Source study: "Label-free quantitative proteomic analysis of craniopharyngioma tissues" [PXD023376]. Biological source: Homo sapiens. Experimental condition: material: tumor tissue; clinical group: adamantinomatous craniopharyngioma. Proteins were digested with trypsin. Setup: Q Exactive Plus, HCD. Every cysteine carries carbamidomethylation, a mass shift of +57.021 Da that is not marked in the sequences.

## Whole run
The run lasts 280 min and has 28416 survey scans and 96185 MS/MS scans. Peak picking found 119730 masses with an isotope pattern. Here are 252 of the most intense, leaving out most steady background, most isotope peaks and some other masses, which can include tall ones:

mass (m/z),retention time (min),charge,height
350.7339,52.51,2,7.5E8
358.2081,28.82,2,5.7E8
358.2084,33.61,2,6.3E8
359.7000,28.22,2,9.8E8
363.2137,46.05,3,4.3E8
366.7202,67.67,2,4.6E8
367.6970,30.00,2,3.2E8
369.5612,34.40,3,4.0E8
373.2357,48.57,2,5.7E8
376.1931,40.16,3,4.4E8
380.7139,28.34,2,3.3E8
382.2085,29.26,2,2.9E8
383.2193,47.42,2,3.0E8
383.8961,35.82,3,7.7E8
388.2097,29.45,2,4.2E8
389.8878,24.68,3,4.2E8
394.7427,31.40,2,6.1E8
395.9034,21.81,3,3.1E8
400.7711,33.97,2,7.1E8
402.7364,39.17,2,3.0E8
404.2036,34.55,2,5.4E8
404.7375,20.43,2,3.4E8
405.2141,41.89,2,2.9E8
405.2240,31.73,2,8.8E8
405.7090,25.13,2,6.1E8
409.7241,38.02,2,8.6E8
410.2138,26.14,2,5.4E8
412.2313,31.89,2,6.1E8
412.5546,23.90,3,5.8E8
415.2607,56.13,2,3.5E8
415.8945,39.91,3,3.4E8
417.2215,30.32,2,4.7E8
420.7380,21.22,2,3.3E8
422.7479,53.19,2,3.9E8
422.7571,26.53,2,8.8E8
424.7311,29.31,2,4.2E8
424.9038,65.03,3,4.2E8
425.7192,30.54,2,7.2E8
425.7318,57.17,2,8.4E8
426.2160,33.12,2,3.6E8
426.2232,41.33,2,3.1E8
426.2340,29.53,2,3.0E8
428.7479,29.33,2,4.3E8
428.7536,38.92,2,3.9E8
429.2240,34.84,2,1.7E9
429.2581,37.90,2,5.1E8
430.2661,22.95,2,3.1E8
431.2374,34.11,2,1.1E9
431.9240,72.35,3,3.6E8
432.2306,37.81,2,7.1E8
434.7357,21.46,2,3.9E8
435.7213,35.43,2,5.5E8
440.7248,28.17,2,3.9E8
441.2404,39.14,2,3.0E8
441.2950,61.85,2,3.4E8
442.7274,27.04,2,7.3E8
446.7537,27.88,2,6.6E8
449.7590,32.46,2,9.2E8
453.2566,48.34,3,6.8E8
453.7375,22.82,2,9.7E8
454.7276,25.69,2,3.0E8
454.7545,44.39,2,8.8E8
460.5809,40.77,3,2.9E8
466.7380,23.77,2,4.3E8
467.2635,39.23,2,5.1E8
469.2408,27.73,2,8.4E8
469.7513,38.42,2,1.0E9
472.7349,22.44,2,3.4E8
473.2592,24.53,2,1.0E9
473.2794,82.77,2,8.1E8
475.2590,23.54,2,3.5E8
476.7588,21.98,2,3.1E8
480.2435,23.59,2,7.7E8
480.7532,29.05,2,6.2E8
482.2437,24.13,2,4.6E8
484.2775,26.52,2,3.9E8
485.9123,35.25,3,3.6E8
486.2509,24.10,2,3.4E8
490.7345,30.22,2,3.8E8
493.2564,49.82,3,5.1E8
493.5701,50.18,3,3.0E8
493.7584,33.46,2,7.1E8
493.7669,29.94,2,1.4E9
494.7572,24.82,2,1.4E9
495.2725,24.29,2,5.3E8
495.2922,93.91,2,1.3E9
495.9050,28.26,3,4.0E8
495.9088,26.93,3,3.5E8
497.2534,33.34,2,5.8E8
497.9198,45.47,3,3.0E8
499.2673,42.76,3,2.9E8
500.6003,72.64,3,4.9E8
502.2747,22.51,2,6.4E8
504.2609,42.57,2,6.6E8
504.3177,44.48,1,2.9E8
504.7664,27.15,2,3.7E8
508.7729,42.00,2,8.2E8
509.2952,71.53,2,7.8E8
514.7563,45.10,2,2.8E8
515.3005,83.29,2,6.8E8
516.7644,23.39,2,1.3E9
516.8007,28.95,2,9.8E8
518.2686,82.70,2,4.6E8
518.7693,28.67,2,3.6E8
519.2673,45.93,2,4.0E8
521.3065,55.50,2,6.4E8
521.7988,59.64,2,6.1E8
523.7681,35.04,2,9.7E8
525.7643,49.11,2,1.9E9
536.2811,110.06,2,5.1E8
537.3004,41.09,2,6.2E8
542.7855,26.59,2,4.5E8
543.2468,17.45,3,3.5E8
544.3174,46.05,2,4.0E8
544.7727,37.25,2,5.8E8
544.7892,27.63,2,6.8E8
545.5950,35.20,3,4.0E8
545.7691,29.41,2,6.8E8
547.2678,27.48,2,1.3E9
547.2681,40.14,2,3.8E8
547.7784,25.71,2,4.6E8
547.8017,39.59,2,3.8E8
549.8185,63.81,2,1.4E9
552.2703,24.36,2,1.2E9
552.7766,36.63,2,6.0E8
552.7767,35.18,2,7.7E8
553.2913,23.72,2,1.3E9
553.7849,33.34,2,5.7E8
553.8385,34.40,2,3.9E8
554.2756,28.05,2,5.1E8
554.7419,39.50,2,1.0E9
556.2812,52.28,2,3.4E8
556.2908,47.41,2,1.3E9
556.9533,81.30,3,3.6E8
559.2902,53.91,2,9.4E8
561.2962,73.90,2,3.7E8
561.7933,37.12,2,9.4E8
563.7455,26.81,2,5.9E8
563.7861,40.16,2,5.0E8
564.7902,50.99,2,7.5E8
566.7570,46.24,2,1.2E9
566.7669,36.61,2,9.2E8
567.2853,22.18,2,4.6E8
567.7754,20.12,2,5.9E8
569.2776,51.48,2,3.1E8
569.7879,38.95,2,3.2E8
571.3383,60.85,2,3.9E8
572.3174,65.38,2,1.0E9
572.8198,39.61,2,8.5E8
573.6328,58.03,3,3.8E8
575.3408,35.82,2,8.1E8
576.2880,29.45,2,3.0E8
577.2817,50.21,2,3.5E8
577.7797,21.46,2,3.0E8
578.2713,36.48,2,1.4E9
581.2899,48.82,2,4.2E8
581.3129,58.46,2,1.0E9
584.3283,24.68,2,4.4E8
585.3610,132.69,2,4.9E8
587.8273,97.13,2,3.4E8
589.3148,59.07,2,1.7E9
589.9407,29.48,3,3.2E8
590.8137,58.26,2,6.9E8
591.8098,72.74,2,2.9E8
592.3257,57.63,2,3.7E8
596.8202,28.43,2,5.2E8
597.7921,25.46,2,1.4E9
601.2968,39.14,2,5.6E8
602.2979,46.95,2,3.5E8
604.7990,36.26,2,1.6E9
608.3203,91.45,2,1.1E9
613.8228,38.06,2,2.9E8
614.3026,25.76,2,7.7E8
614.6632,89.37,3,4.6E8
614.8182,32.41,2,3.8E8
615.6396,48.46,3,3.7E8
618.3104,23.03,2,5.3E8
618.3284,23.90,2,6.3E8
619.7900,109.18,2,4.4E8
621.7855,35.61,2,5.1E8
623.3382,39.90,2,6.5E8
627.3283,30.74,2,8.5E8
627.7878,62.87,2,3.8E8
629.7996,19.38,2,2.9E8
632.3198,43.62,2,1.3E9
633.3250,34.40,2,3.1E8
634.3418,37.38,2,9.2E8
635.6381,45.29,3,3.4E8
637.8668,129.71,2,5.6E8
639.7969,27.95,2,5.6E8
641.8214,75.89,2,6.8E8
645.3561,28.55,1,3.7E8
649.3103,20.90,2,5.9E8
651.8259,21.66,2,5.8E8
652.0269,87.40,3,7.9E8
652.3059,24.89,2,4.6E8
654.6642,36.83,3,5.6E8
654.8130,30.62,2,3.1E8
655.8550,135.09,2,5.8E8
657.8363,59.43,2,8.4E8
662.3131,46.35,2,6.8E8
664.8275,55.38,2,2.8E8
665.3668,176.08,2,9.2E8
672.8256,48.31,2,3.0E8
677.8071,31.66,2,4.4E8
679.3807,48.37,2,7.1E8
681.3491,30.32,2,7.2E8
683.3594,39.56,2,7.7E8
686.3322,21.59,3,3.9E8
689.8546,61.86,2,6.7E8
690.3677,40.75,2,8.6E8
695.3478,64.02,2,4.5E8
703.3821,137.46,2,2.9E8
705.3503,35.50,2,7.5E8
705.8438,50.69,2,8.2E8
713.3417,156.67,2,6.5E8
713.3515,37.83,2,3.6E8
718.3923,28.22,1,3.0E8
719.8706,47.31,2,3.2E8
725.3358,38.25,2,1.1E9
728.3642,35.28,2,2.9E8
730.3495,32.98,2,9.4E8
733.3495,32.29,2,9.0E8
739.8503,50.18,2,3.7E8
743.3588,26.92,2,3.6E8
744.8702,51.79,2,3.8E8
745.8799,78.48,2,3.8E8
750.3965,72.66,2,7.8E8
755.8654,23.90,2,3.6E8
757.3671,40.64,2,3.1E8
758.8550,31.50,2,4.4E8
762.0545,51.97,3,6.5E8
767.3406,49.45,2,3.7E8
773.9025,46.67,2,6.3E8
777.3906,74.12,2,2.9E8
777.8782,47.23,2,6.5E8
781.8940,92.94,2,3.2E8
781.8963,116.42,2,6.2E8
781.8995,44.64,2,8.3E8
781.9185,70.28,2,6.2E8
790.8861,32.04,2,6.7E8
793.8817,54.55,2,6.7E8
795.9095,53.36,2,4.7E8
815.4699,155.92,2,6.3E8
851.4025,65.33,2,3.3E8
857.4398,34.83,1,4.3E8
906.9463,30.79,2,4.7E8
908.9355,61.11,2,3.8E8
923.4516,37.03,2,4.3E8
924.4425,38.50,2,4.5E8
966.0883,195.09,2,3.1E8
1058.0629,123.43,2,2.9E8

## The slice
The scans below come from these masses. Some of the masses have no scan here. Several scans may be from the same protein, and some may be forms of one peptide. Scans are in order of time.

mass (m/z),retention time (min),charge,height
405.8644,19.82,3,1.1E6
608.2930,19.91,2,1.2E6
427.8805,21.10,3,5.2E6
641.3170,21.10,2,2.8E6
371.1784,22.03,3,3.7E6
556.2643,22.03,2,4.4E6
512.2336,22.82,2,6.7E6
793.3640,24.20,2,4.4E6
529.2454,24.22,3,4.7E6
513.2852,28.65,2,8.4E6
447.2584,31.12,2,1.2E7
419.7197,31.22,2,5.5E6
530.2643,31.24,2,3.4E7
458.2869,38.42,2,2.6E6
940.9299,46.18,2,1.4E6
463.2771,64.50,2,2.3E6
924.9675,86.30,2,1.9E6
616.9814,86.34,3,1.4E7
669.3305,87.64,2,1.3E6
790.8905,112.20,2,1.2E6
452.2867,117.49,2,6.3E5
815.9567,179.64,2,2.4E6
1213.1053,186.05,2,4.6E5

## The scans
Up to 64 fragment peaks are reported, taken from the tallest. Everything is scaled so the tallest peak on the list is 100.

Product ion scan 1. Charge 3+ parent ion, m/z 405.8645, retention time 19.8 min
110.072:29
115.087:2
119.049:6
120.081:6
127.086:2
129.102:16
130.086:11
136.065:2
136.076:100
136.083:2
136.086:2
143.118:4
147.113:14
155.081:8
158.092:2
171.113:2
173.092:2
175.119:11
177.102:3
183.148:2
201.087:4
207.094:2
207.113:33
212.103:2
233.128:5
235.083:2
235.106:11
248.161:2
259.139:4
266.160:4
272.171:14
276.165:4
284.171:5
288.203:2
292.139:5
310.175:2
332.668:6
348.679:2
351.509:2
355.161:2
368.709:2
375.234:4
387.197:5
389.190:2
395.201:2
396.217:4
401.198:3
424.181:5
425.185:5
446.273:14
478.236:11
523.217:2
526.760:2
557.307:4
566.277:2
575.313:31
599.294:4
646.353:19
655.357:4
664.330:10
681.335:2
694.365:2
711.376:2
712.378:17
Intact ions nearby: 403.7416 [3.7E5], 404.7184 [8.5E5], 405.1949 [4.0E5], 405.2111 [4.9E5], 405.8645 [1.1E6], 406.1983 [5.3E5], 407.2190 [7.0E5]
Peptide: YPPGHPQEYK - very strong, 99%
Protein: Anoctamin-6 (ANO6, Q4KMQ2)
Peak labels: 136.08 [imm Y] | 110.07 [imm H] | 129.10 [y1-H2O] | 147.11 [y1] | 478.24 [y8²⁺] | 130.09 [y1-NH3] | 664.33 [y5] | 332.67 [y5²⁺] | 233.13 [a2] | 292.14 [int PGH] | 401.20 [y6²⁺] | 310.18 [y2] | 351.51 [y9³⁺] | 389.19 [b7²⁺] | 526.76 [y9²⁺] | 355.16 [int PQE]

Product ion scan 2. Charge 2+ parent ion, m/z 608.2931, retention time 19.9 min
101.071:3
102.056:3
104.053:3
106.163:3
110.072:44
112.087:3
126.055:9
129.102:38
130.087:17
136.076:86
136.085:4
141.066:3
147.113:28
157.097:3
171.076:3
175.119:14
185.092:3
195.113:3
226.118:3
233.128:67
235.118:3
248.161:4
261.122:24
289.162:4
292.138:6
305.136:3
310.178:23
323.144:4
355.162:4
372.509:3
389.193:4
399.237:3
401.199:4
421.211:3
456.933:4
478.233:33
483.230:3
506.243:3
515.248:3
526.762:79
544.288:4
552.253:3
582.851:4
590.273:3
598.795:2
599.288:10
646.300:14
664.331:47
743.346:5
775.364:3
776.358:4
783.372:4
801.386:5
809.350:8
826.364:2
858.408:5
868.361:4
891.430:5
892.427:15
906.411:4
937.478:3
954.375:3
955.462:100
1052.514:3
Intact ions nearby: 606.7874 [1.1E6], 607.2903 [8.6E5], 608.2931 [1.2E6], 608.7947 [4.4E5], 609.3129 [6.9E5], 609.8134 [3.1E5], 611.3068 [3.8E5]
Same neutral mass as scan 1, in a different charge state and at about the same time. The peaks in common include that scan's b7²⁺, y1, y2, y5, y6²⁺, y8²⁺ and y9²⁺.
Peptide: YPPGHPQEYK - very strong, 99%
Protein: Anoctamin-6 (ANO6, Q4KMQ2)
Peak labels: 955.46 [y8] | 136.08 [imm Y] | 526.76 [y9²⁺] | 233.13 [a2] | 664.33 [y5] | 110.07 [imm H] | 129.10 [y1-H2O] | 478.23 [y8²⁺] | 147.11 [y1] | 261.12 [b2] | 310.18 [y2] | 130.09 [y1-NH3] | 599.29 [precursor-H2O²⁺] | 292.14 [int PGH] | 801.39 [y6] | 858.41 [y7] | 389.19 [b7²⁺] | 401.20 [y6²⁺] | 906.41 [b8] | 355.16 [int PQE] | 783.37 [y6-H2O] | 1052.51 [y9] | 226.12 [int PQ] | 102.06 [imm E] | 235.12 [int HP] | 421.21 [y3-H2O] | 552.25 [b5] | 101.07 [imm Q] | 195.11 [int PP]

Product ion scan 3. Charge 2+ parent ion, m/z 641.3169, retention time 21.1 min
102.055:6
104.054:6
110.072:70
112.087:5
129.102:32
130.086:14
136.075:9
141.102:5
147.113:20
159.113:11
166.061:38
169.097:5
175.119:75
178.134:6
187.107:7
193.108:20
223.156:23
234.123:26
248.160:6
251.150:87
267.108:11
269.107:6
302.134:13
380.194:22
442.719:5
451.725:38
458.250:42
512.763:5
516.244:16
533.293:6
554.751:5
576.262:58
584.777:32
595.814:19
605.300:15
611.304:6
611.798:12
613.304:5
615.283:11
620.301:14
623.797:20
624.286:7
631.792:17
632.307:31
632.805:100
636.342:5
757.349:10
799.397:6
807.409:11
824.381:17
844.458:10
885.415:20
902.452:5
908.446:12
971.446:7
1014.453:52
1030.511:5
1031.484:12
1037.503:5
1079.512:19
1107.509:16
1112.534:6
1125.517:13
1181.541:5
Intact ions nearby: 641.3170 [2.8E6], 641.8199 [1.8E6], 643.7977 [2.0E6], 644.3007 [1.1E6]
Peptide: LHEQCRPWR - very strong, 99%
Protein: Folate receptor alpha (FOLR1, P15328)
Peak labels: 632.81 [precursor-NH3²⁺] | 251.15 [b2] | 175.12 [y1] | 110.07 [imm H] | 576.26 [y8-NH3²⁺] | 1014.45 [y7-NH3] | 458.25 [y3] | 451.73 [y6²⁺] | 584.78 [y8²⁺] | 632.31 [precursor-H2O²⁺] | 223.16 [a2] | 380.19 [b3] | 885.42 [y6-NH3] | 824.38 [b6] | 1107.51 [b8] | 516.24 [y7²⁺] | 1031.48 [y7] | 267.11 [int HE] | 757.35 [y5-NH3] | 102.06 [imm E] | 902.45 [y6] | 112.09 [imm R-NH3]

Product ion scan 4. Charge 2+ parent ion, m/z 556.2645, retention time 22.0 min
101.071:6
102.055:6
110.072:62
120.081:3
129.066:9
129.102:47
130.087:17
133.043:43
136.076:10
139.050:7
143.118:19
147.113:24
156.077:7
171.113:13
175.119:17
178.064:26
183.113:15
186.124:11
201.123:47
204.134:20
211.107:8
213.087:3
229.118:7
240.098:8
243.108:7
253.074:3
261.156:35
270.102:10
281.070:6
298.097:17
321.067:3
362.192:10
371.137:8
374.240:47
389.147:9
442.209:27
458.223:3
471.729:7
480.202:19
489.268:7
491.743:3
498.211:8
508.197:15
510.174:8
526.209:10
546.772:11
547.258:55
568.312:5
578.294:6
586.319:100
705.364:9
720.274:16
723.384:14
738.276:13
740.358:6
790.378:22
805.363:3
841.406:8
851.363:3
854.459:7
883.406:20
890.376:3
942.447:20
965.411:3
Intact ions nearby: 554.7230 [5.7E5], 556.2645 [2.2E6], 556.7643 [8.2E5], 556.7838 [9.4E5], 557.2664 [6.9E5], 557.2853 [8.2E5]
Peptide: EVCHPDIGGK - very strong, 99%
Protein: Anoctamin-6 (ANO6, Q4KMQ2)
Peak labels: 586.32 [y6] | 110.07 [imm H] | 547.26 [precursor-H2O²⁺] | 201.12 [a2] | 374.24 [y4] | 129.10 [y1-H2O] | 133.04 [imm C(cam)] | 261.16 [y3] | 442.21 [y8²⁺] | 147.11 [y1] | 883.41 [y8] | 204.13 [y2] | 143.12 [int IG-CO] | 130.09 [y1-NH3] | 298.10 [int CH] | 720.27 [b6-H2O] | 508.20 [b4-H2O] | 723.38 [y7] | 171.11 [int IG] | 186.12 [y2-H2O] | 362.19 [y7²⁺] | 270.10 [int CH-CO] | 526.21 [b4] | 705.36 [y7-H2O] | 389.15 [b3] | 371.14 [b3-H2O] | 498.21 [a4] | 211.11 [b2-H2O] | 510.17 [int CHPD] | 489.27 [y5] | 229.12 [b2] | 102.06 [a1] | 568.31 [y6-H2O] | 965.41 [b9] | 890.38 [b8-H2O] | 851.36 [b7] | 491.74 [y9²⁺] | 213.09 [int PD]

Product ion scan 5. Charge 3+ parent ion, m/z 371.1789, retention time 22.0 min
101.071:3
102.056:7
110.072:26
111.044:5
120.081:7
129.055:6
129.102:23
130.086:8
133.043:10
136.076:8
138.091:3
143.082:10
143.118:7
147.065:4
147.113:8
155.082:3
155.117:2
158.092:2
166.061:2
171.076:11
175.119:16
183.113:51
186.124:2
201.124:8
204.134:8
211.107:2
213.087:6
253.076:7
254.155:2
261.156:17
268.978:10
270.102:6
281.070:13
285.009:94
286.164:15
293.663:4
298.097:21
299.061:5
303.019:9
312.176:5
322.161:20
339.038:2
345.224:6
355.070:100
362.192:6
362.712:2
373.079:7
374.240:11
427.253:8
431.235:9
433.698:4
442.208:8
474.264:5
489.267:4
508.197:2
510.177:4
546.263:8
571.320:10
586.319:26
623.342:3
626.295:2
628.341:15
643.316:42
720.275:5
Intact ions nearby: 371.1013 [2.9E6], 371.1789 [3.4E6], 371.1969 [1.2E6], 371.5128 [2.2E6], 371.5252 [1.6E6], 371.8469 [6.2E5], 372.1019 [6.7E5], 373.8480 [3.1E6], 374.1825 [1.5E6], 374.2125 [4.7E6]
The same neutral mass as scan 4, in a different charge state and at about the same time. Recurring here: scan 4's y1, y2, y3, y4, y5, y6, y7²⁺ and y8²⁺.
Peptide: EVCHPDIGGK - very strong, 99%
Protein: Anoctamin-6 (ANO6, Q4KMQ2)
Peak labels: 110.07 [imm H] | 586.32 [y6] | 129.10 [y1-H2O] | 261.16 [y3] | 374.24 [y4] | 133.04 [imm C(cam)] | 201.12 [a2] | 147.11 [y1] | 130.09 [y1-NH3] | 442.21 [y8²⁺] | 204.13 [y2] | 102.06 [a1] | 362.19 [y7²⁺] | 720.28 [b6-H2O] | 293.66 [y6²⁺] | 433.70 [y8-NH3²⁺] | 489.27 [y5] | 510.18 [int CHPD] | 186.12 [y2-H2O] | 508.20 [b4-H2O] | 211.11 [b2-H2O]

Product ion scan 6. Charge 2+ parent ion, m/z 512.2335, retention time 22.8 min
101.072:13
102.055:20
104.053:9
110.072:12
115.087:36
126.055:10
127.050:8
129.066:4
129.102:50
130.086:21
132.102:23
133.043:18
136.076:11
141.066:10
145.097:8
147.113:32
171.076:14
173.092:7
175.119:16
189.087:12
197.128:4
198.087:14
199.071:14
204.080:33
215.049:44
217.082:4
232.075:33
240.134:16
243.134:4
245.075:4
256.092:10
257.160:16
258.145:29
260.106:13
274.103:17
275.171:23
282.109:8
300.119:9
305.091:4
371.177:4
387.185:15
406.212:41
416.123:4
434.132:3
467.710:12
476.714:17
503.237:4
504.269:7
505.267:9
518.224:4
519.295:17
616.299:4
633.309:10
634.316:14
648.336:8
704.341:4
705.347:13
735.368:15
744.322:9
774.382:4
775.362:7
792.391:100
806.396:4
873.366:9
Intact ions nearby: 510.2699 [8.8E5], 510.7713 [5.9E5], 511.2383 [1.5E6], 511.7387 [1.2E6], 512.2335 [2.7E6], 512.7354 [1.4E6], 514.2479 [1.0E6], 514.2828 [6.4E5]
Peptide: ACGSEIMQK - very strong, 99%
Protein: Desmoplakin (DSP, P15924)
Peak labels: 792.39 [y7] | 129.10 [y1-H2O] | 406.21 [y3] | 232.08 [b2] | 204.08 [a2] | 147.11 [y1] | 258.15 [y2-NH3] | 275.17 [y2] | 130.09 [y1-NH3] | 102.06 [imm E] | 133.04 [imm C(cam)] | 476.71 [y8²⁺] | 519.30 [y4] | 274.10 [int GSE] | 257.16 [y2-H2O] | 735.37 [y6] | 387.19 [int GSEI] | 199.07 [int SE-H2O] | 101.07 [imm Q] | 260.11 [int MQ] | 467.71 [y8-H2O²⁺] | 189.09 [int SE-CO] | 256.09 [int GSE-H2O] | 104.05 [imm M] | 648.34 [y5] | 775.36 [y7-NH3] | 217.08 [int SE] | 305.09 [int CGS] | 243.13 [int EI] | 774.38 [y7-H2O] | 434.13 [int CGSE]

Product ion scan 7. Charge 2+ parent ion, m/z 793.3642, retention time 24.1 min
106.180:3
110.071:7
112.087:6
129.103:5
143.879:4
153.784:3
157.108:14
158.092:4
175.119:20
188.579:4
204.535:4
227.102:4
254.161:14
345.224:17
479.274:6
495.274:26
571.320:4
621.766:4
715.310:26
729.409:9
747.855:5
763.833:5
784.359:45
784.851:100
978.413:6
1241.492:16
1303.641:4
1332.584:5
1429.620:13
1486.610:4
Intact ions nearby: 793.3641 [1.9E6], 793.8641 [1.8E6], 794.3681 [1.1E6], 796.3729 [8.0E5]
Peptide: RPPQECCSPELGR - very strong, 99%
Protein: EMILIN-1 (EMILIN1, Q9Y6C2)
Peak labels: 784.85 [precursor-NH3²⁺] | 784.36 [precursor-H2O²⁺] | 715.31 [y12²⁺] | 175.12 [y1] | 345.22 [y3] | 1241.49 [b10] | 254.16 [b2] | 157.11 [y1-H2O] | 1429.62 [y12] | 112.09 [imm R-NH3] | 978.41 [y8] | 479.27 [b4] | 158.09 [y1-NH3] | 571.32 [y5] | 227.10 [int PE]

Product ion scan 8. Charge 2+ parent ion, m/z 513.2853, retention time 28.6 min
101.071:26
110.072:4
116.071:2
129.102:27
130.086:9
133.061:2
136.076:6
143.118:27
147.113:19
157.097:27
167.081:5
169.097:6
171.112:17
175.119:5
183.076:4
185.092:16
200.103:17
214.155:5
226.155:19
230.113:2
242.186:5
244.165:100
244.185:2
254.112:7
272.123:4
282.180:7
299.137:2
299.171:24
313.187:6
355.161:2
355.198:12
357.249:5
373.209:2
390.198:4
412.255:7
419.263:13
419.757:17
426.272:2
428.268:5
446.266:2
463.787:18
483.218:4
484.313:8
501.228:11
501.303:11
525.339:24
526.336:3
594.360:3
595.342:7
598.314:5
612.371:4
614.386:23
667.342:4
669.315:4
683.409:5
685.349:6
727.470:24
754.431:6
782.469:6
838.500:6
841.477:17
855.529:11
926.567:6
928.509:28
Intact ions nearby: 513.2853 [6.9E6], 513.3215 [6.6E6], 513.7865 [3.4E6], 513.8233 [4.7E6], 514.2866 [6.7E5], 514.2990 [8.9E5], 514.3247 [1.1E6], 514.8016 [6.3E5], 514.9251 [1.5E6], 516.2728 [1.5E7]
Peptide: PSSTQPALPK - very strong, 99%
Protein: NADH dehydrogenase [ubiquinone] iron-sulfur protein 7, mitochondrial (NDUFS7, O75251)
Peak labels: 244.17 [y2] | 928.51 [y9] | 157.10 [a2] | 129.10 [y1-H2O] | 101.07 [imm Q] | 525.34 [y5] | 147.11 [y1] | 226.16 [y2-H2O] | 841.48 [y8] | 185.09 [b2] | 501.23 [b5] | 130.09 [y1-NH3] | 254.11 [b3-H2O] | 282.18 [int PAL] | 169.10 [int PA] | 357.25 [y3] | 167.08 [b2-H2O] | 483.22 [b5-H2O] | 272.12 [b3] | 669.32 [b7] | 230.11 [int TQ] | 355.16 [b4-H2O]

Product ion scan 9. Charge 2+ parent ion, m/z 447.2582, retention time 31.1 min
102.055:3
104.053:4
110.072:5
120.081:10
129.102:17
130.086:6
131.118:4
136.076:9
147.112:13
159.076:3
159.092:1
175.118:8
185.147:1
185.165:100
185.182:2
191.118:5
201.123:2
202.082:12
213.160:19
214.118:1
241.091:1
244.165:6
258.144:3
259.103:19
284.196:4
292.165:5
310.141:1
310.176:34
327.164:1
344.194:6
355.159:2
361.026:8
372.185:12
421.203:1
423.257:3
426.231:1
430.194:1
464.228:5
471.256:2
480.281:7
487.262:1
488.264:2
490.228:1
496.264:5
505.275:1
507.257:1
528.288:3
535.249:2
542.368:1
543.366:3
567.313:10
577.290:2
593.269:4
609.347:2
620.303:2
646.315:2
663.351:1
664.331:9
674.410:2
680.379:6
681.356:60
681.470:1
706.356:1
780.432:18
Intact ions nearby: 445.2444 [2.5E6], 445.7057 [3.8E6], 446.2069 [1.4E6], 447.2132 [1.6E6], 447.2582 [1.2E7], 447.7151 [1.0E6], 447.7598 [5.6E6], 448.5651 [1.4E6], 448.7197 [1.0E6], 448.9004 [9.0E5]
Peptide: LVNSGIYK - very strong, 99%
Protein: Anoctamin-6 (ANO6, Q4KMQ2)
Peak labels: 185.17 [a2] | 681.36 [y6] | 310.18 [y2] | 213.16 [b2] | 259.10 [int NSG] | 129.10 [y1-H2O] | 147.11 [y1] | 202.08 [int NS] | 372.19 [int NSGI] | 567.31 [y5] | 664.33 [y6-NH3] | 136.08 [imm Y] | 480.28 [y4] | 130.09 [y1-NH3] | 292.17 [y2-H2O] | 423.26 [y3] | 258.14 [int SGI] | 471.26 [b5] | 214.12 [int VN] | 241.09 [int NSG-H2O] | 663.35 [y6-H2O]

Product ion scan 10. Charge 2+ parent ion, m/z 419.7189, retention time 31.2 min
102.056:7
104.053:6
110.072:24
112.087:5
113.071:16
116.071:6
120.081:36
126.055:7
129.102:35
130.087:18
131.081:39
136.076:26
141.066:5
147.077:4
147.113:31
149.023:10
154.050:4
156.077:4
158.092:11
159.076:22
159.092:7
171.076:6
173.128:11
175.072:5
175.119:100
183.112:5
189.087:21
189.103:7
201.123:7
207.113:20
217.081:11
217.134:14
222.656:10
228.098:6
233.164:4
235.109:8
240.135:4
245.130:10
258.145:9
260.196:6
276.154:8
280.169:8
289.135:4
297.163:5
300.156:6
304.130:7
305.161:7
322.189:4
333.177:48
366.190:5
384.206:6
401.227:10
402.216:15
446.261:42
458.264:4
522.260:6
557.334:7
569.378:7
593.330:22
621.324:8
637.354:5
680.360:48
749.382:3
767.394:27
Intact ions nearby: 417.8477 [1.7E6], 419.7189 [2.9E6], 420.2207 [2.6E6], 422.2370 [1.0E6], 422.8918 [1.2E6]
Peptide: ASSFLGEK - very strong, 99%
Protein: Complement C4-B (C4B, P0C0L5)
Peak labels: 680.36 [y6] | 333.18 [y3] | 446.26 [y4] | 131.08 [a2] | 120.08 [imm F] | 129.10 [y1-H2O] | 147.11 [y1] | 767.39 [y7] | 159.08 [b2] | 593.33 [y5] | 207.11 [int SF-CO] | 130.09 [y1-NH3] | 258.15 [y2-H2O] | 276.15 [y2] | 235.11 [int SF] | 102.06 [imm E] | 228.10 [b3-H2O] | 300.16 [int LGE] | 175.07 [int SS] | 141.07 [b2-H2O] | 147.08 [int SS-CO] | 749.38 [y7-H2O]

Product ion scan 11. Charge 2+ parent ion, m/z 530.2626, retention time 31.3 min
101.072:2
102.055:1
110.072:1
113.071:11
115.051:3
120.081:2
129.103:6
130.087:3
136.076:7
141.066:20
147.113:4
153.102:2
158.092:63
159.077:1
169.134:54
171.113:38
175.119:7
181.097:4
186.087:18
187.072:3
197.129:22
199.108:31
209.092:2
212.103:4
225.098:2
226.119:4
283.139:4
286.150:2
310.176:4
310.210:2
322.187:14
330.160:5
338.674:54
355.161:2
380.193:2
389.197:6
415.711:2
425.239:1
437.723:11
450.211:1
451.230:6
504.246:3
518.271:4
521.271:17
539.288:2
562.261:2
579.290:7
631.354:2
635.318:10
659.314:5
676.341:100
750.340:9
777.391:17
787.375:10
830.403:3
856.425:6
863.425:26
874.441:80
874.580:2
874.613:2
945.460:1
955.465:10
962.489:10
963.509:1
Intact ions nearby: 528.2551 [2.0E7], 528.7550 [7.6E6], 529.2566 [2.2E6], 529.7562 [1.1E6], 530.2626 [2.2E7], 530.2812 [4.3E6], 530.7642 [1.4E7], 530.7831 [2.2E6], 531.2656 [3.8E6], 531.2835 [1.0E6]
Peptide: NAPTPQEFR - very strong, 99%
Protein: Neural cell adhesion molecule 1 (NCAM1, P13591)
Peak labels: 676.34 [y5] | 874.44 [y7] | 158.09 [a2] | 338.67 [y5²⁺] | 171.11 [int PT-CO] | 199.11 [int PT] | 186.09 [b2] | 777.39 [y6] | 322.19 [y2] | 437.72 [y7²⁺] | 175.12 [y1] | 579.29 [y4] | 856.43 [y7-H2O] | 451.23 [y3] | 389.20 [y6²⁺] | 659.31 [y5-NH3] | 330.16 [y5-NH3²⁺] | 283.14 [b3] | 226.12 [int PQ] | 181.10 [int PT-H2O] | 562.26 [y4-NH3] | 120.08 [imm F] | 355.16 [int PQE] | 380.19 [y6-H2O²⁺] | 101.07 [imm Q] | 102.06 [imm E]

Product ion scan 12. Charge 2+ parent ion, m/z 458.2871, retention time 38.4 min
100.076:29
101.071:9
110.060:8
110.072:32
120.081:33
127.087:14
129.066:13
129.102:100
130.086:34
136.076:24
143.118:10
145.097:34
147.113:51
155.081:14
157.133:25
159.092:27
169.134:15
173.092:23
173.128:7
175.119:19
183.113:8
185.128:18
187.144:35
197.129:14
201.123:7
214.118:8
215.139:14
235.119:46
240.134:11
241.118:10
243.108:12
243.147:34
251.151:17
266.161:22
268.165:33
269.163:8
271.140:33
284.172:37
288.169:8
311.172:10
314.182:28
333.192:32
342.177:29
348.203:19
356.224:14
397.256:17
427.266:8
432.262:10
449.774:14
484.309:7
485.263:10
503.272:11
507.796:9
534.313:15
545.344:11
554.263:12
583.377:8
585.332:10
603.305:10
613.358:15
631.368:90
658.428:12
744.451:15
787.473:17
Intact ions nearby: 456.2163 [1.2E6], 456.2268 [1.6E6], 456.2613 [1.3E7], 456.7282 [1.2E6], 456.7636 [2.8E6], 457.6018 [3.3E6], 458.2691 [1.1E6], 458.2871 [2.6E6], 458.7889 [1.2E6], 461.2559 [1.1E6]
Peptide: KEIIVWK - very strong, 99%
Protein: C-X-C motif chemokine 13 (CXCL13, O43927)
Peak labels: 129.10 [y1-H2O] | 147.11 [y1] | 130.09 [y1-NH3] | 333.19 [y2] | 159.09 [imm W] | 787.47 [y6] | 449.77 [precursor-NH3²⁺] | 658.43 [y5] | 240.13 [b2-H2O] | 545.34 [y4] | 432.26 [y3] | 241.12 [b2-NH3] | 583.38 [b5] | 484.31 [b4]

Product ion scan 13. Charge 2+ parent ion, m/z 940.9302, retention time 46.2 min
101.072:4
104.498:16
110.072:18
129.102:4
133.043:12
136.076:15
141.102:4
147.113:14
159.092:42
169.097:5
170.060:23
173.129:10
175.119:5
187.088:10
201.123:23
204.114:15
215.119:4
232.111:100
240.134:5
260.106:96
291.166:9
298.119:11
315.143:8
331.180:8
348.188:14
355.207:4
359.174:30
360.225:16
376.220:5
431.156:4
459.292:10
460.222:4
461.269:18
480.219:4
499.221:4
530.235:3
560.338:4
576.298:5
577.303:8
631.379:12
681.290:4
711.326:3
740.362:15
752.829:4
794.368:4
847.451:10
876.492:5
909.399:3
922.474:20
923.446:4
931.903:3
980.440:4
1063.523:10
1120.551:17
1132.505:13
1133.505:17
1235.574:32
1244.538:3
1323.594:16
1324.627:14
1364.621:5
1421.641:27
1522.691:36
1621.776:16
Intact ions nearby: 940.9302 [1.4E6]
Peptide: CVVTGEDGSESEATVNVK - very strong, 99%
Protein: Neural cell adhesion molecule 1 (NCAM1, P13591)
Peak labels: 232.11 [a2] | 260.11 [b2] | 1522.69 [y15] | 1235.57 [y12] | 359.17 [b3] | 1421.64 [y14] | 201.12 [int VT] | 1120.55 [y11] | 360.23 [y3] | 1621.78 [y16] | 147.11 [y1] | 631.38 [y6] | 133.04 [a1] | 173.13 [int VT-CO] | 459.29 [y4] | 847.45 [y8] | 1063.52 [y10] | 331.18 [a3] | 1364.62 [y13] | 460.22 [b4] | 560.34 [y5] | 129.10 [y1-H2O] | 711.33 [y14²⁺]

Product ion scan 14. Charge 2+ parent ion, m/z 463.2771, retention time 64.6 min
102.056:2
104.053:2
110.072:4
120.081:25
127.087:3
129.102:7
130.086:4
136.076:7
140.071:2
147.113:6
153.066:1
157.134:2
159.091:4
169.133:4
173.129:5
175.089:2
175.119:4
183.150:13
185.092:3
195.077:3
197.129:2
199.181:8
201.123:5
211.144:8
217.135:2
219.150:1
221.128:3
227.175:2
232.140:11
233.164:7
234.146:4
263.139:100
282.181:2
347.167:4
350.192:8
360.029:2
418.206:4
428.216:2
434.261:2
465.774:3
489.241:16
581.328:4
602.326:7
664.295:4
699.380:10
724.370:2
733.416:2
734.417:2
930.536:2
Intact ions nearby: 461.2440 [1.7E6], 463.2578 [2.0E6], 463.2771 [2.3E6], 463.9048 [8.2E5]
Peptide: LLPLAAN(+0.98)GR - very strong, 99%
Protein: UPF0598 protein C8orf82 (C8orf82, Q6P1X6)
Peak labels: 489.24 [y5] | 232.14 [y2] | 699.38 [y7] | 350.19 [y7²⁺] | 199.18 [a2] | 602.33 [y6] | 347.17 [y3] | 418.21 [y4] | 175.12 [y1] | 227.18 [b2] | 282.18 [int PLA]

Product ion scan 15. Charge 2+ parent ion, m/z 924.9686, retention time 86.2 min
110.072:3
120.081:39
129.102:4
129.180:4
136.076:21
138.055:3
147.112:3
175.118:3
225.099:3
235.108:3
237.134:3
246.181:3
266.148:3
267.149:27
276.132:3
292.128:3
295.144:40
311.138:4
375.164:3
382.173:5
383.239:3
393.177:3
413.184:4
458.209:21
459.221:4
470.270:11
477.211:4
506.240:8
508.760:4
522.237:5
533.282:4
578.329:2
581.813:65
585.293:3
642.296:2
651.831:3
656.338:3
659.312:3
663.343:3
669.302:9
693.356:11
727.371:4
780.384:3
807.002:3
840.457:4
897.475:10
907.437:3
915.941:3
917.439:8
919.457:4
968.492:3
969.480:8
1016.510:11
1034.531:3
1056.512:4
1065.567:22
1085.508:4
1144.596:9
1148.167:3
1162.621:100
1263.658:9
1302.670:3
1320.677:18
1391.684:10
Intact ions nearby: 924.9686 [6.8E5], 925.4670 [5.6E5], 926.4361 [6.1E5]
Peptide: FFYAGTPPAGLAADSHVK - very strong, 99%
Protein: Endonuclease domain-containing 1 protein (ENDOD1, O94919)
Peak labels: 1162.62 [y12] | 581.81 [y12²⁺] | 295.14 [b2] | 120.08 [imm F] | 267.15 [a2] | 1065.57 [y11] | 136.08 [imm Y] | 458.21 [b3] | 1320.68 [y14] | 470.27 [y4] | 897.48 [y9] | 669.30 [b6-H2O] | 1263.66 [y13] | 1144.60 [y12-H2O] | 382.17 [int FYA] | 129.10 [y1-H2O] | 727.37 [y7] | 840.46 [y8] | 533.28 [y11²⁺] | 311.14 [int FY] | 1302.67 [y14-H2O] | 393.18 [int YAGT] | 656.34 [y6] | 292.13 [int YAG] | 110.07 [imm H] | 225.10 [int SH] | 266.15 [int PPA] | 235.11 [int YA] | 383.24 [y3] | 246.18 [y2] | 585.29 [y5] | 147.11 [y1] | 237.13 [int HV]

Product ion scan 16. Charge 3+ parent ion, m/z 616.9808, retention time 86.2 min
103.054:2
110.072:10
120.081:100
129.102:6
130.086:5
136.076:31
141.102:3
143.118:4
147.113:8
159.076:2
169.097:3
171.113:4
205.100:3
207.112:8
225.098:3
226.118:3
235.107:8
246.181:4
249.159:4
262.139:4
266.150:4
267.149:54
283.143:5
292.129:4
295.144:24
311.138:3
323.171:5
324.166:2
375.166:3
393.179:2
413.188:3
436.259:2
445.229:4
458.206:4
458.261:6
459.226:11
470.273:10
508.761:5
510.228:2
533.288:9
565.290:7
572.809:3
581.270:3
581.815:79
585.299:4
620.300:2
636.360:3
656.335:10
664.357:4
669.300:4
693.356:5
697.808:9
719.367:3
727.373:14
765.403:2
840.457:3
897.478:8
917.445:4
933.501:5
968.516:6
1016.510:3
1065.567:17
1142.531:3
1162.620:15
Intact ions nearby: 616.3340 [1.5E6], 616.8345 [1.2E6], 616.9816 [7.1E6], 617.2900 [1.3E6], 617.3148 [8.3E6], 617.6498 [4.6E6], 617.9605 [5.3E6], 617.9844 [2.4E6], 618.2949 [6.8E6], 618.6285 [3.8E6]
Same neutral mass as scan 15, in a different charge state and at about the same time. The peaks in common include scan 15's y6, y7, y8, y9, y11, y11²⁺, y12 and y12²⁺.
Peptide: FFYAGTPPAGLAADSHVK - very strong, 99%
Protein: Endonuclease domain-containing 1 protein (ENDOD1, O94919)
Peak labels: 120.08 [imm F] | 581.82 [y12²⁺] | 267.15 [a2] | 136.08 [imm Y] | 295.14 [b2] | 1065.57 [y11] | 1162.62 [y12] | 727.37 [y7] | 470.27 [y4] | 110.07 [imm H] | 656.34 [y6] | 533.29 [y11²⁺] | 147.11 [y1] | 897.48 [y9] | 235.11 [int YA] | 207.11 [int YA-CO] | 968.52 [y10] | 129.10 [y1-H2O] | 130.09 [y1-NH3] | 283.14 [int FY-CO] | 323.17 [int PPAG] | 458.21 [b3] | 292.13 [int YAG] | 669.30 [b6-H2O] | 585.30 [y5] | 246.18 [y2] | 171.11 [int GL] | 266.15 [int PPA] | 143.12 [int GL-CO] | 141.10 [int PA-CO] | 311.14 [int FY] | 169.10 [int PA] | 572.81 [y12-H2O²⁺] | 225.10 [int SH] | 840.46 [y8] | 226.12 [int PAG] | 324.17 [int SHV] | 393.18 [int YAGT] | 436.26 [int PPAGL] | 159.08 [int GT]

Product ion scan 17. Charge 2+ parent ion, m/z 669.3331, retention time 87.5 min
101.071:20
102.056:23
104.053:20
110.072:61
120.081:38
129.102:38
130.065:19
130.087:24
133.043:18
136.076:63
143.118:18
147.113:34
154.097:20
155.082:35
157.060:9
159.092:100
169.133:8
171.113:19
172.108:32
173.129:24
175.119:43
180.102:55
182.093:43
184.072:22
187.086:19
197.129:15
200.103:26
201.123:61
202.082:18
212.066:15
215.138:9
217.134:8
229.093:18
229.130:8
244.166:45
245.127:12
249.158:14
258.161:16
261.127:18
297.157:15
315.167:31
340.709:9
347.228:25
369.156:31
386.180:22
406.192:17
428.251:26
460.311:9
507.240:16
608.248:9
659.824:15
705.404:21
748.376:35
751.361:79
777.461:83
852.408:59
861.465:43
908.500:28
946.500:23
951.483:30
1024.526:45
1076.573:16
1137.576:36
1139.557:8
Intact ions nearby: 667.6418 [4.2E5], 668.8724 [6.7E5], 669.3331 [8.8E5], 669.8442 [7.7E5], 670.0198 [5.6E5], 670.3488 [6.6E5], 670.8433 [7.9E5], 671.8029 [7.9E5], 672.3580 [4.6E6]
Peptide: NNYDEEIISLK - strong, 90%
Protein: Desmoplakin (DSP, P15924)
Peak labels: 136.08 [imm Y] | 129.10 [y1-H2O] | 147.11 [y1] | 347.23 [y3] | 130.09 [y1-NH3] | 946.50 [y8] | 102.06 [imm E] | 229.09 [b2] | 212.07 [b2-NH3] | 460.31 [y4]
Probable second peptide in the scan: QAWVTPFTSGDK, charge 2, m/z 668.83; its peaks: 200.10 [b2] | 386.18 [b3] | 406.19 [y4] | 507.24 [y5] | 751.36 [y7] | 852.41 [y8]

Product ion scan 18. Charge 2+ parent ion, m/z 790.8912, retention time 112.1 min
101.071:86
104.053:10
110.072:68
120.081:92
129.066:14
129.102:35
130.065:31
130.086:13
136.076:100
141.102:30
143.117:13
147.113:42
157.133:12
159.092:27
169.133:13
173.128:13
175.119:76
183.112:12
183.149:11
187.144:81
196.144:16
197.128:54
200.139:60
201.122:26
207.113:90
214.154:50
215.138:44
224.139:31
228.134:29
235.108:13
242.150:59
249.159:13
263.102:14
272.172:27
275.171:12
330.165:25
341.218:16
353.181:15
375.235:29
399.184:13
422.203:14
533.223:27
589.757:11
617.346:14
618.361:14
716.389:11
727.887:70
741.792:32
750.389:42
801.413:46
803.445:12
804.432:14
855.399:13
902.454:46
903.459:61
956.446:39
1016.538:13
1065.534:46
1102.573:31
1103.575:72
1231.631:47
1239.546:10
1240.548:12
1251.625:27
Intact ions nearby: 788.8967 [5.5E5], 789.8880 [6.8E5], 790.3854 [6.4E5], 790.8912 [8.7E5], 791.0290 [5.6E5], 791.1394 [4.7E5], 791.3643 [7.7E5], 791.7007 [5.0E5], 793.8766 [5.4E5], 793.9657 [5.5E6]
Peptide: unknown

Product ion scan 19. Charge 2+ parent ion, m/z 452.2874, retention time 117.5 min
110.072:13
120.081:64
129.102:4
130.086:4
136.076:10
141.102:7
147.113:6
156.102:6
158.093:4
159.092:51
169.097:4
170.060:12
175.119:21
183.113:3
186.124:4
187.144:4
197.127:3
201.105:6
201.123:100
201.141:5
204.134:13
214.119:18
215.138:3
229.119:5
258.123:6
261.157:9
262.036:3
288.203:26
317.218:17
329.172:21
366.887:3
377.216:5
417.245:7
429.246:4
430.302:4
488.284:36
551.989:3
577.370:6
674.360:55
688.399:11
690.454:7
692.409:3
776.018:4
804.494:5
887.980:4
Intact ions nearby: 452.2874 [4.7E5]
Peptide: VNLFILGK - very strong, 99%
Protein: Rho GTPase-activating protein 5 (ARHGAP5, Q13017)
Peak labels: 120.08 [imm F] | 488.28 [int NLFI] | 214.12 [b2] | 317.22 [y3] | 204.13 [y2] | 690.45 [y6] | 577.37 [y5] | 147.11 [y1] | 804.49 [y7] | 430.30 [y4] | 186.12 [a2] | 129.10 [y1-H2O] | 130.09 [y1-NH3]

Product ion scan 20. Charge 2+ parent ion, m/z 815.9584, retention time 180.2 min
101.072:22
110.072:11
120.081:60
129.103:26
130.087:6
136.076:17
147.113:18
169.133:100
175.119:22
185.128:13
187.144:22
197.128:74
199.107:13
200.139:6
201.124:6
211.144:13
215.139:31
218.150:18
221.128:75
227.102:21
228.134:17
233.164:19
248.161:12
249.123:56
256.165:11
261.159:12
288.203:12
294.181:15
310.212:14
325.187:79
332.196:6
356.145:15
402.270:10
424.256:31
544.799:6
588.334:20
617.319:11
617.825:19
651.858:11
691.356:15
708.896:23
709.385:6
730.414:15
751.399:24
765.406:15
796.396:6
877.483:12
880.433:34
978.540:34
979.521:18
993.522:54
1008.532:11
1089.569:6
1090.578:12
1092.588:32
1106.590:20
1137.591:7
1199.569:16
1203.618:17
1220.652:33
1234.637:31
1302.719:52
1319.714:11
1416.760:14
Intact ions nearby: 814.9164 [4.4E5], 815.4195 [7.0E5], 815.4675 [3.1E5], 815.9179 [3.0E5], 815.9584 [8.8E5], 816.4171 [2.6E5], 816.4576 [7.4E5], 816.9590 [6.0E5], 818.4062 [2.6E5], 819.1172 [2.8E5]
Peptide: LTPVQVLEYGEAIAK - very strong, 99%
Protein: Sorbin and SH3 domain-containing protein 1 (SORBS1, Q9BX66)
Peak labels: 325.19 [int PVQ] | 197.13 [b2-H2O] | 993.52 [y9] | 880.43 [y8] | 1220.65 [y11] | 1092.59 [y10] | 424.26 [int PVQV] | 215.14 [b2] | 129.10 [y1-H2O] | 751.40 [y7] | 708.90 [y13²⁺] | 187.14 [a2] | 101.07 [imm Q] | 588.33 [y6] | 218.15 [y2] | 147.11 [y1] | 1203.62 [y11-NH3] | 136.08 [imm Y] | 294.18 [b3-H2O] | 1416.76 [y13] | 1319.71 [y12] | 651.86 [y12-NH3²⁺] | 256.17 [int AIA] | 402.27 [y4] | 201.12 [y2-NH3] | 200.14 [y2-H2O] | 130.09 [y1-NH3]

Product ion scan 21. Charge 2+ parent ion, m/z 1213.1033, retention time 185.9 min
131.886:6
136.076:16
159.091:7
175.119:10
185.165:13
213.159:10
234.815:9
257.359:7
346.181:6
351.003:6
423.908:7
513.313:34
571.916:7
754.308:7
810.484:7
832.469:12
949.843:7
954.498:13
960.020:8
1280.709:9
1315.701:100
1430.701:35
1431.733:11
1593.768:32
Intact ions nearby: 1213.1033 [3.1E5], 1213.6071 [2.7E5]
Peptide: VLLNDGGYYDPETGVFTAPLAGR - strong, 90%
Protein: EMILIN-1 (EMILIN1, Q9Y6C2)
Peak labels: 1315.70 [y13] | 513.31 [y5] | 136.08 [imm Y] | 185.17 [a2] | 832.47 [y8] | 213.16 [b2] | 175.12 [y1]

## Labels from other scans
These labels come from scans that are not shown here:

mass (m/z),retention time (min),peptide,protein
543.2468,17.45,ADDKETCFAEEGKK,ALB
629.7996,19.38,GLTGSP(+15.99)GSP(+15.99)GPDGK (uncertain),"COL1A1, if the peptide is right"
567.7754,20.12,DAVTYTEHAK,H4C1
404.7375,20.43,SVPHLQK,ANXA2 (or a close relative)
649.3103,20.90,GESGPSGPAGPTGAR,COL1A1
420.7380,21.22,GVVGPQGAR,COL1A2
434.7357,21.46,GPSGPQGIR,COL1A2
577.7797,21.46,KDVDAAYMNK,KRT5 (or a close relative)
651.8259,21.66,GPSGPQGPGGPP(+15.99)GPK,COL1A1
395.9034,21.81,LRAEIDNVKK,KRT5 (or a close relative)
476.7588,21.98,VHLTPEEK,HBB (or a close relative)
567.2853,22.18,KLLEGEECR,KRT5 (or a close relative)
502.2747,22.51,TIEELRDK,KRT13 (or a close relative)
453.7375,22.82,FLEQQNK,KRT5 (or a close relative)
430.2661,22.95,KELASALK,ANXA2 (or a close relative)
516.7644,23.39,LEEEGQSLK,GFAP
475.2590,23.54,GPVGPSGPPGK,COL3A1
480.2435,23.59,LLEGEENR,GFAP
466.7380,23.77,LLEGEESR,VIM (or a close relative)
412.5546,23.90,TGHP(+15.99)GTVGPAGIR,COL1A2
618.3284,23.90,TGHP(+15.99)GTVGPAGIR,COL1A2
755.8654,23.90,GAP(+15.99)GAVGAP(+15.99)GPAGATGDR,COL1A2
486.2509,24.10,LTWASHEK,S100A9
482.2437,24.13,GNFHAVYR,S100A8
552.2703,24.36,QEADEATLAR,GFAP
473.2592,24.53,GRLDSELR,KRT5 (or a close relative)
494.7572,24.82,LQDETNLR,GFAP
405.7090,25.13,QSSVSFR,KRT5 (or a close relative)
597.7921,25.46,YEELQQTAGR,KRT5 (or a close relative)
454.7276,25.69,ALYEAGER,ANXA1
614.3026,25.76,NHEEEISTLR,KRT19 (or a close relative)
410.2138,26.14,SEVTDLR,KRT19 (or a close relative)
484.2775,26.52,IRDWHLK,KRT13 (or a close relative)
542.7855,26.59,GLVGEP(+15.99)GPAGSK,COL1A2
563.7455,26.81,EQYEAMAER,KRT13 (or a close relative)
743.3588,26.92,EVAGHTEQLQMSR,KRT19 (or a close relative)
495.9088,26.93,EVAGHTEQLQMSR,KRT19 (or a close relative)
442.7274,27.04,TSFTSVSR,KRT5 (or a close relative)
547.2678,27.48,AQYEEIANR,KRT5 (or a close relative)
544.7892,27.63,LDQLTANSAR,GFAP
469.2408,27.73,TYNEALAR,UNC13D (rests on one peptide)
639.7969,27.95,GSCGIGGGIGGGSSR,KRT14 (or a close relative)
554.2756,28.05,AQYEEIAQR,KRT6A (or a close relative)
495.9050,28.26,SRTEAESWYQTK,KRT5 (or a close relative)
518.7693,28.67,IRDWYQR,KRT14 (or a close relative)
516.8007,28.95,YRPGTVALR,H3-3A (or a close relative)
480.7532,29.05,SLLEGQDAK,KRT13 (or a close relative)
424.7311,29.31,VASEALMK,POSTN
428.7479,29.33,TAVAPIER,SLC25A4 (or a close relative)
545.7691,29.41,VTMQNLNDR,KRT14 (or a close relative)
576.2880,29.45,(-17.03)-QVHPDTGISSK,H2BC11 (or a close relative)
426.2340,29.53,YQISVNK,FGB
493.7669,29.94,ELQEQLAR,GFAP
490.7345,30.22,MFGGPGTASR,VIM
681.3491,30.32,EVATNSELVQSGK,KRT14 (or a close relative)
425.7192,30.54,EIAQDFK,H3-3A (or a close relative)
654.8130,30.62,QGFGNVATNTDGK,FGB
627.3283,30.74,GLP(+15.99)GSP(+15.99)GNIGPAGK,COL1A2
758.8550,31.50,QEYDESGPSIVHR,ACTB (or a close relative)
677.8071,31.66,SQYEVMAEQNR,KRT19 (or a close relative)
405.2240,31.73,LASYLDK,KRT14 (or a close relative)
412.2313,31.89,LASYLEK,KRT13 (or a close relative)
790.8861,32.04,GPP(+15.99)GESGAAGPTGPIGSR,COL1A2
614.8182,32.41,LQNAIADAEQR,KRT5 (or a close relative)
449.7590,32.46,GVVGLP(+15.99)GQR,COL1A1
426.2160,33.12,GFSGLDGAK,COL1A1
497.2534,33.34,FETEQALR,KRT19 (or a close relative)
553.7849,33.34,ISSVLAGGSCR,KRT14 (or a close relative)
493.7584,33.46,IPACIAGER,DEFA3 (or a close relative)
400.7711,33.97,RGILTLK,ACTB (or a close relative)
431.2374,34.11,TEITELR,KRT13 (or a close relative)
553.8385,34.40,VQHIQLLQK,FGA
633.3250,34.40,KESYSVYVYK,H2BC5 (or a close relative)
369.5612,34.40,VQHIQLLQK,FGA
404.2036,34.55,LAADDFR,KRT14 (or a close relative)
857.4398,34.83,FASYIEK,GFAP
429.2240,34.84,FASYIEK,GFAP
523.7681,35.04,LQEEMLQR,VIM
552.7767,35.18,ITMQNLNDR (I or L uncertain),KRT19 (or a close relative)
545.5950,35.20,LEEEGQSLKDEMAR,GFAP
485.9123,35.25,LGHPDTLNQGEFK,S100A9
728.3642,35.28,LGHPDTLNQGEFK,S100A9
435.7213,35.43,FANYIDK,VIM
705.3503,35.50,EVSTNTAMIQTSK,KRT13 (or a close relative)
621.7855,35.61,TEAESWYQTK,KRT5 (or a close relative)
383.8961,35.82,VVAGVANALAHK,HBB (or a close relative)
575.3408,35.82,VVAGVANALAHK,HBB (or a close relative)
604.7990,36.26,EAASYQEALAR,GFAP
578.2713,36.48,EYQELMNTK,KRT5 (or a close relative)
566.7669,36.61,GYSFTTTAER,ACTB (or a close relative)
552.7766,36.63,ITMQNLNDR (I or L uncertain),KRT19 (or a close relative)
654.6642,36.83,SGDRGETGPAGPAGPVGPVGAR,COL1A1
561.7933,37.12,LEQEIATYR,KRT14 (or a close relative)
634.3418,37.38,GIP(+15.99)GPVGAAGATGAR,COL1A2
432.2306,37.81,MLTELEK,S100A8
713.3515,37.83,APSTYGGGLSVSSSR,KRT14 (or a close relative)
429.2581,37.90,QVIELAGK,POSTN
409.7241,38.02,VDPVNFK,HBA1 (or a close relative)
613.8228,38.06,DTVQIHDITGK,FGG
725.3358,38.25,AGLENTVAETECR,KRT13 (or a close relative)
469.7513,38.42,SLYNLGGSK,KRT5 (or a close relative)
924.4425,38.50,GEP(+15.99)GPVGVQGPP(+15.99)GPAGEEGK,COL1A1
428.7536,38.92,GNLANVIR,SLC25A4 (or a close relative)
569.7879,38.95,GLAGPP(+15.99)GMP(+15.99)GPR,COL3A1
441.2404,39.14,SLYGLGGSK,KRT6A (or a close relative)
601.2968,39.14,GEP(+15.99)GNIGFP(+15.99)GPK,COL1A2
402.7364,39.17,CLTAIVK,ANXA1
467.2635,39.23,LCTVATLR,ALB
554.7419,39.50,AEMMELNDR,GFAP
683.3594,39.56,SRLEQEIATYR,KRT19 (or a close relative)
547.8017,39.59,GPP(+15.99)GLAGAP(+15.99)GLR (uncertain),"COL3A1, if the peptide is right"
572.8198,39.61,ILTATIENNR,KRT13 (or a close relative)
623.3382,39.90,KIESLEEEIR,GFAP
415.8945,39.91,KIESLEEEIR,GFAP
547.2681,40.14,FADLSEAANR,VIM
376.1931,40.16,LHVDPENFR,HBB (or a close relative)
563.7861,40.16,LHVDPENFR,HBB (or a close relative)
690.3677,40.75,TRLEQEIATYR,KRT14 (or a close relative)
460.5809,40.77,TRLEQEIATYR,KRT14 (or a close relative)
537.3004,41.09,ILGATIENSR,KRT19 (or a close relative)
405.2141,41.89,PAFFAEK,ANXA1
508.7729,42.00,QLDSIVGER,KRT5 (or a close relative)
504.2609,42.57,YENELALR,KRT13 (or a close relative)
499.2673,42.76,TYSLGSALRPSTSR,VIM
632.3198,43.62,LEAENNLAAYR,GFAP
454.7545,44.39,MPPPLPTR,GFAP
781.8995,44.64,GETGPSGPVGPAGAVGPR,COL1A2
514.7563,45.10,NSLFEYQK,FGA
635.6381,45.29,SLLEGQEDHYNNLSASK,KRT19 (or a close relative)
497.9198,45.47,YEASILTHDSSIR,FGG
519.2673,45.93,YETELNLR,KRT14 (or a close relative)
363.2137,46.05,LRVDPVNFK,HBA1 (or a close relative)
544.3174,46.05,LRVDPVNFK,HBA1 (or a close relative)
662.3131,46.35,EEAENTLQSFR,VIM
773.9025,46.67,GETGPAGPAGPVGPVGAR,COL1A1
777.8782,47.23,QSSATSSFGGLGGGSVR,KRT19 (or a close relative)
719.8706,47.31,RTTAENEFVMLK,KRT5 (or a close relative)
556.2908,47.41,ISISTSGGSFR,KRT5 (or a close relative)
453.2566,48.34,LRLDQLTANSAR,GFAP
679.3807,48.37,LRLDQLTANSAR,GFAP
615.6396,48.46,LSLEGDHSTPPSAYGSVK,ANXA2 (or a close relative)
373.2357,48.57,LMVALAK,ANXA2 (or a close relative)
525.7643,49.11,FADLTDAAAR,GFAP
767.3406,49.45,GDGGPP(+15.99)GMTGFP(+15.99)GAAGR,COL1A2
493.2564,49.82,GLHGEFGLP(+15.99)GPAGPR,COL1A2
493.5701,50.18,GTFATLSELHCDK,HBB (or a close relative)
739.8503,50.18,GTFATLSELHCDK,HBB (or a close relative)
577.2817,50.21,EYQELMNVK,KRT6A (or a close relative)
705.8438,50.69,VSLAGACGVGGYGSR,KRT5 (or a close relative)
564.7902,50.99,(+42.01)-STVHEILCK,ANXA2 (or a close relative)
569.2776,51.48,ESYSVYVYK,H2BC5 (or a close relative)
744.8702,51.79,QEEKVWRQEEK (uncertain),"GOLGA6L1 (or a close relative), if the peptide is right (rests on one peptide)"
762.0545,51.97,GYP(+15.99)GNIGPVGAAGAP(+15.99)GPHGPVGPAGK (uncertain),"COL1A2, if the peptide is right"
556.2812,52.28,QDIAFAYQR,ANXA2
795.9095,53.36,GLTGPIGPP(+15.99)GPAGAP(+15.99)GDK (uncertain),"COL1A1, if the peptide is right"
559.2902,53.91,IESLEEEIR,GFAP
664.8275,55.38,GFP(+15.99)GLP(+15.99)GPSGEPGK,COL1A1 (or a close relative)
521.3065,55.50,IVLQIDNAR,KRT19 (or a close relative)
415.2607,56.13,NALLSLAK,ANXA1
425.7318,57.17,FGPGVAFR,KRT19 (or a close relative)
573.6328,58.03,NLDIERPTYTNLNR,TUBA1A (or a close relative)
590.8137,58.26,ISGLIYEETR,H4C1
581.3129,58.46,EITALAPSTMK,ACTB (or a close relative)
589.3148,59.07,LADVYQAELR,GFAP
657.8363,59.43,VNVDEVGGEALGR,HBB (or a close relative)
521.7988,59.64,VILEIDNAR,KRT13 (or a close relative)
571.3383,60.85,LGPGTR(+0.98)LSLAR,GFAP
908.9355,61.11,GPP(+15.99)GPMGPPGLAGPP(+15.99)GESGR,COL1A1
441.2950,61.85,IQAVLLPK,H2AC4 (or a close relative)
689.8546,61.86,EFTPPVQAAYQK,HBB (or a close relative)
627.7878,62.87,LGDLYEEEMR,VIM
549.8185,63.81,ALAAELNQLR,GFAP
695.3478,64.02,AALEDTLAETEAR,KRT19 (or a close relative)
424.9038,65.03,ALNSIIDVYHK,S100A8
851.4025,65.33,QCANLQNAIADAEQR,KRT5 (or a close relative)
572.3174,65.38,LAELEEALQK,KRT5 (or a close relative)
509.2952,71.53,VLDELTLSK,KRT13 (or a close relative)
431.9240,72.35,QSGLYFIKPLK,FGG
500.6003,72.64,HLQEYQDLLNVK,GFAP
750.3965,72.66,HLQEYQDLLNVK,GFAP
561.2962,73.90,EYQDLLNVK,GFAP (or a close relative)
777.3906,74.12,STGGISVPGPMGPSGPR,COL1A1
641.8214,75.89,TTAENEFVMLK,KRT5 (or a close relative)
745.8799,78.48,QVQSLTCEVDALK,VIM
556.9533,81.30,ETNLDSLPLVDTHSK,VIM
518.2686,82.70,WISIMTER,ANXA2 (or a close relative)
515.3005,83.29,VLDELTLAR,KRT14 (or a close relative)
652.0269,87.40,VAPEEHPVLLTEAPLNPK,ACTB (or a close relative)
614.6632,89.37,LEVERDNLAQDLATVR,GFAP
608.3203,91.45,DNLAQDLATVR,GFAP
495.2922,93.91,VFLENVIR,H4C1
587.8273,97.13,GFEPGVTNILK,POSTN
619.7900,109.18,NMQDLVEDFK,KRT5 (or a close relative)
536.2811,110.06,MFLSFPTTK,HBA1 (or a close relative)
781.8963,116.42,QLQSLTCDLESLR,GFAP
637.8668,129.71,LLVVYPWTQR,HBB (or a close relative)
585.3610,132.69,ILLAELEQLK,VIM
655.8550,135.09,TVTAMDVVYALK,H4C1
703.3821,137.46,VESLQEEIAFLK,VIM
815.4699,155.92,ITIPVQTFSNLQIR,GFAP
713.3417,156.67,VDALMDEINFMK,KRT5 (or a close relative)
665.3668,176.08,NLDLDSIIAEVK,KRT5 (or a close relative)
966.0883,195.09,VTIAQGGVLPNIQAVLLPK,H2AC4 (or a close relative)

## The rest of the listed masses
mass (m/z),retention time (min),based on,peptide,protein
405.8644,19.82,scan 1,YPPGHPQEYK,ANO6
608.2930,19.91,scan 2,YPPGHPQEYK,ANO6
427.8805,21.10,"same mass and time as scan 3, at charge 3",LHEQCRPWR,FOLR1
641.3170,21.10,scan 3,LHEQCRPWR,FOLR1
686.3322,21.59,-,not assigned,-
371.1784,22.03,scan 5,EVCHPDIGGK,ANO6
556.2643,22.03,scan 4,EVCHPDIGGK,ANO6
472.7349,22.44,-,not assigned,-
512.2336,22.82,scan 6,ACGSEIMQK,DSP
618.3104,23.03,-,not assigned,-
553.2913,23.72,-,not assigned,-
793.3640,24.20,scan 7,RPPQECCSPELGR,EMILIN1
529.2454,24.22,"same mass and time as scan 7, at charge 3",RPPQECCSPELGR,EMILIN1
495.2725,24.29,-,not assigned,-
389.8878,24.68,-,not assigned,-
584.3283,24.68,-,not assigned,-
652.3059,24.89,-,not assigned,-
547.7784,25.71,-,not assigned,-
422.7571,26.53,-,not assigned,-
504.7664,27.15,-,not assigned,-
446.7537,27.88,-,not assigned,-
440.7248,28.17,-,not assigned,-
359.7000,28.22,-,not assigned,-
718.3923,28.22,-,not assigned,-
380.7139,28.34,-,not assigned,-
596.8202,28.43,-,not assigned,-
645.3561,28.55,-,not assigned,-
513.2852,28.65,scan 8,PSSTQPALPK,NDUFS7
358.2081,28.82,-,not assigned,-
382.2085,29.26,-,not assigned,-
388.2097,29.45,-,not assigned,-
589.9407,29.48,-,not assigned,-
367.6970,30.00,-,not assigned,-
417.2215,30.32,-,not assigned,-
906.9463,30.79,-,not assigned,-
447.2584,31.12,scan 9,LVNSGIYK,ANO6
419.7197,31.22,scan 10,ASSFLGEK,C4B
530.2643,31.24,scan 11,NAPTPQEFR,NCAM1
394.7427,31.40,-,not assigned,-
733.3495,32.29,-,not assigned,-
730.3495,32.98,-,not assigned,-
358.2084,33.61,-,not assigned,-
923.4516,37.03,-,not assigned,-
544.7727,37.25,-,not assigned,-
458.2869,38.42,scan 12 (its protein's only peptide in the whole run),KEIIVWK,CXCL13 (rests on one peptide)
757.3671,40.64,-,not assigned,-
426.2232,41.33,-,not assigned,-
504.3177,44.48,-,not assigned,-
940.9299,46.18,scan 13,CVVTGEDGSESEATVNVK,NCAM1
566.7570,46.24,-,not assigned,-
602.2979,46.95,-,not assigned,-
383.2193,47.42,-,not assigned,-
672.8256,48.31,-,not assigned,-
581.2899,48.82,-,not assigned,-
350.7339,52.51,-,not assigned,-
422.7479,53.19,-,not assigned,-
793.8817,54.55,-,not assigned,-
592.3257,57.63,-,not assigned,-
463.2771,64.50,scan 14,LLPLAAN(+0.98)GR,C8orf82
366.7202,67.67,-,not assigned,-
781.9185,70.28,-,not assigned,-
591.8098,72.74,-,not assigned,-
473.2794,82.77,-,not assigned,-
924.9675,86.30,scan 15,FFYAGTPPAGLAADSHVK,ENDOD1
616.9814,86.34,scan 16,FFYAGTPPAGLAADSHVK,ENDOD1
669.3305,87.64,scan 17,NNYDEEIISLK,DSP
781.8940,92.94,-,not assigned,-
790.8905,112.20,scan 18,not assigned,-
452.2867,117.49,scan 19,VNLFILGK,ARHGAP5
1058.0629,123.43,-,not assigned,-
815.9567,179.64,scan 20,LTPVQVLEYGEAIAK,SORBS1
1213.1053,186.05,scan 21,VLLNDGGYYDPETGVFTAPLAGR,EMILIN1

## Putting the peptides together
- Scans 1, 2, 4, 5 and 9: 3 peptides of Anoctamin-6 (ANO6, Q4KMQ2). These scans cover residues 235-242, 335-344 and 813-822 of its 910 residues.
- Scans 6 and 17: 2 peptides of Desmoplakin (DSP, P15924). These scans cover residues 1279-1287 and 1353-1363 of its 2871 residues.
- Scans 7 and 21: 2 peptides of EMILIN-1 (EMILIN1, Q9Y6C2). These scans cover residues 348-360 and 892-914 of its 1016 residues.
- Scans 11 and 13: 2 peptides of Neural cell adhesion molecule 1 (NCAM1, P13591). These scans cover residues 96-113 and 122-130 of its 858 residues.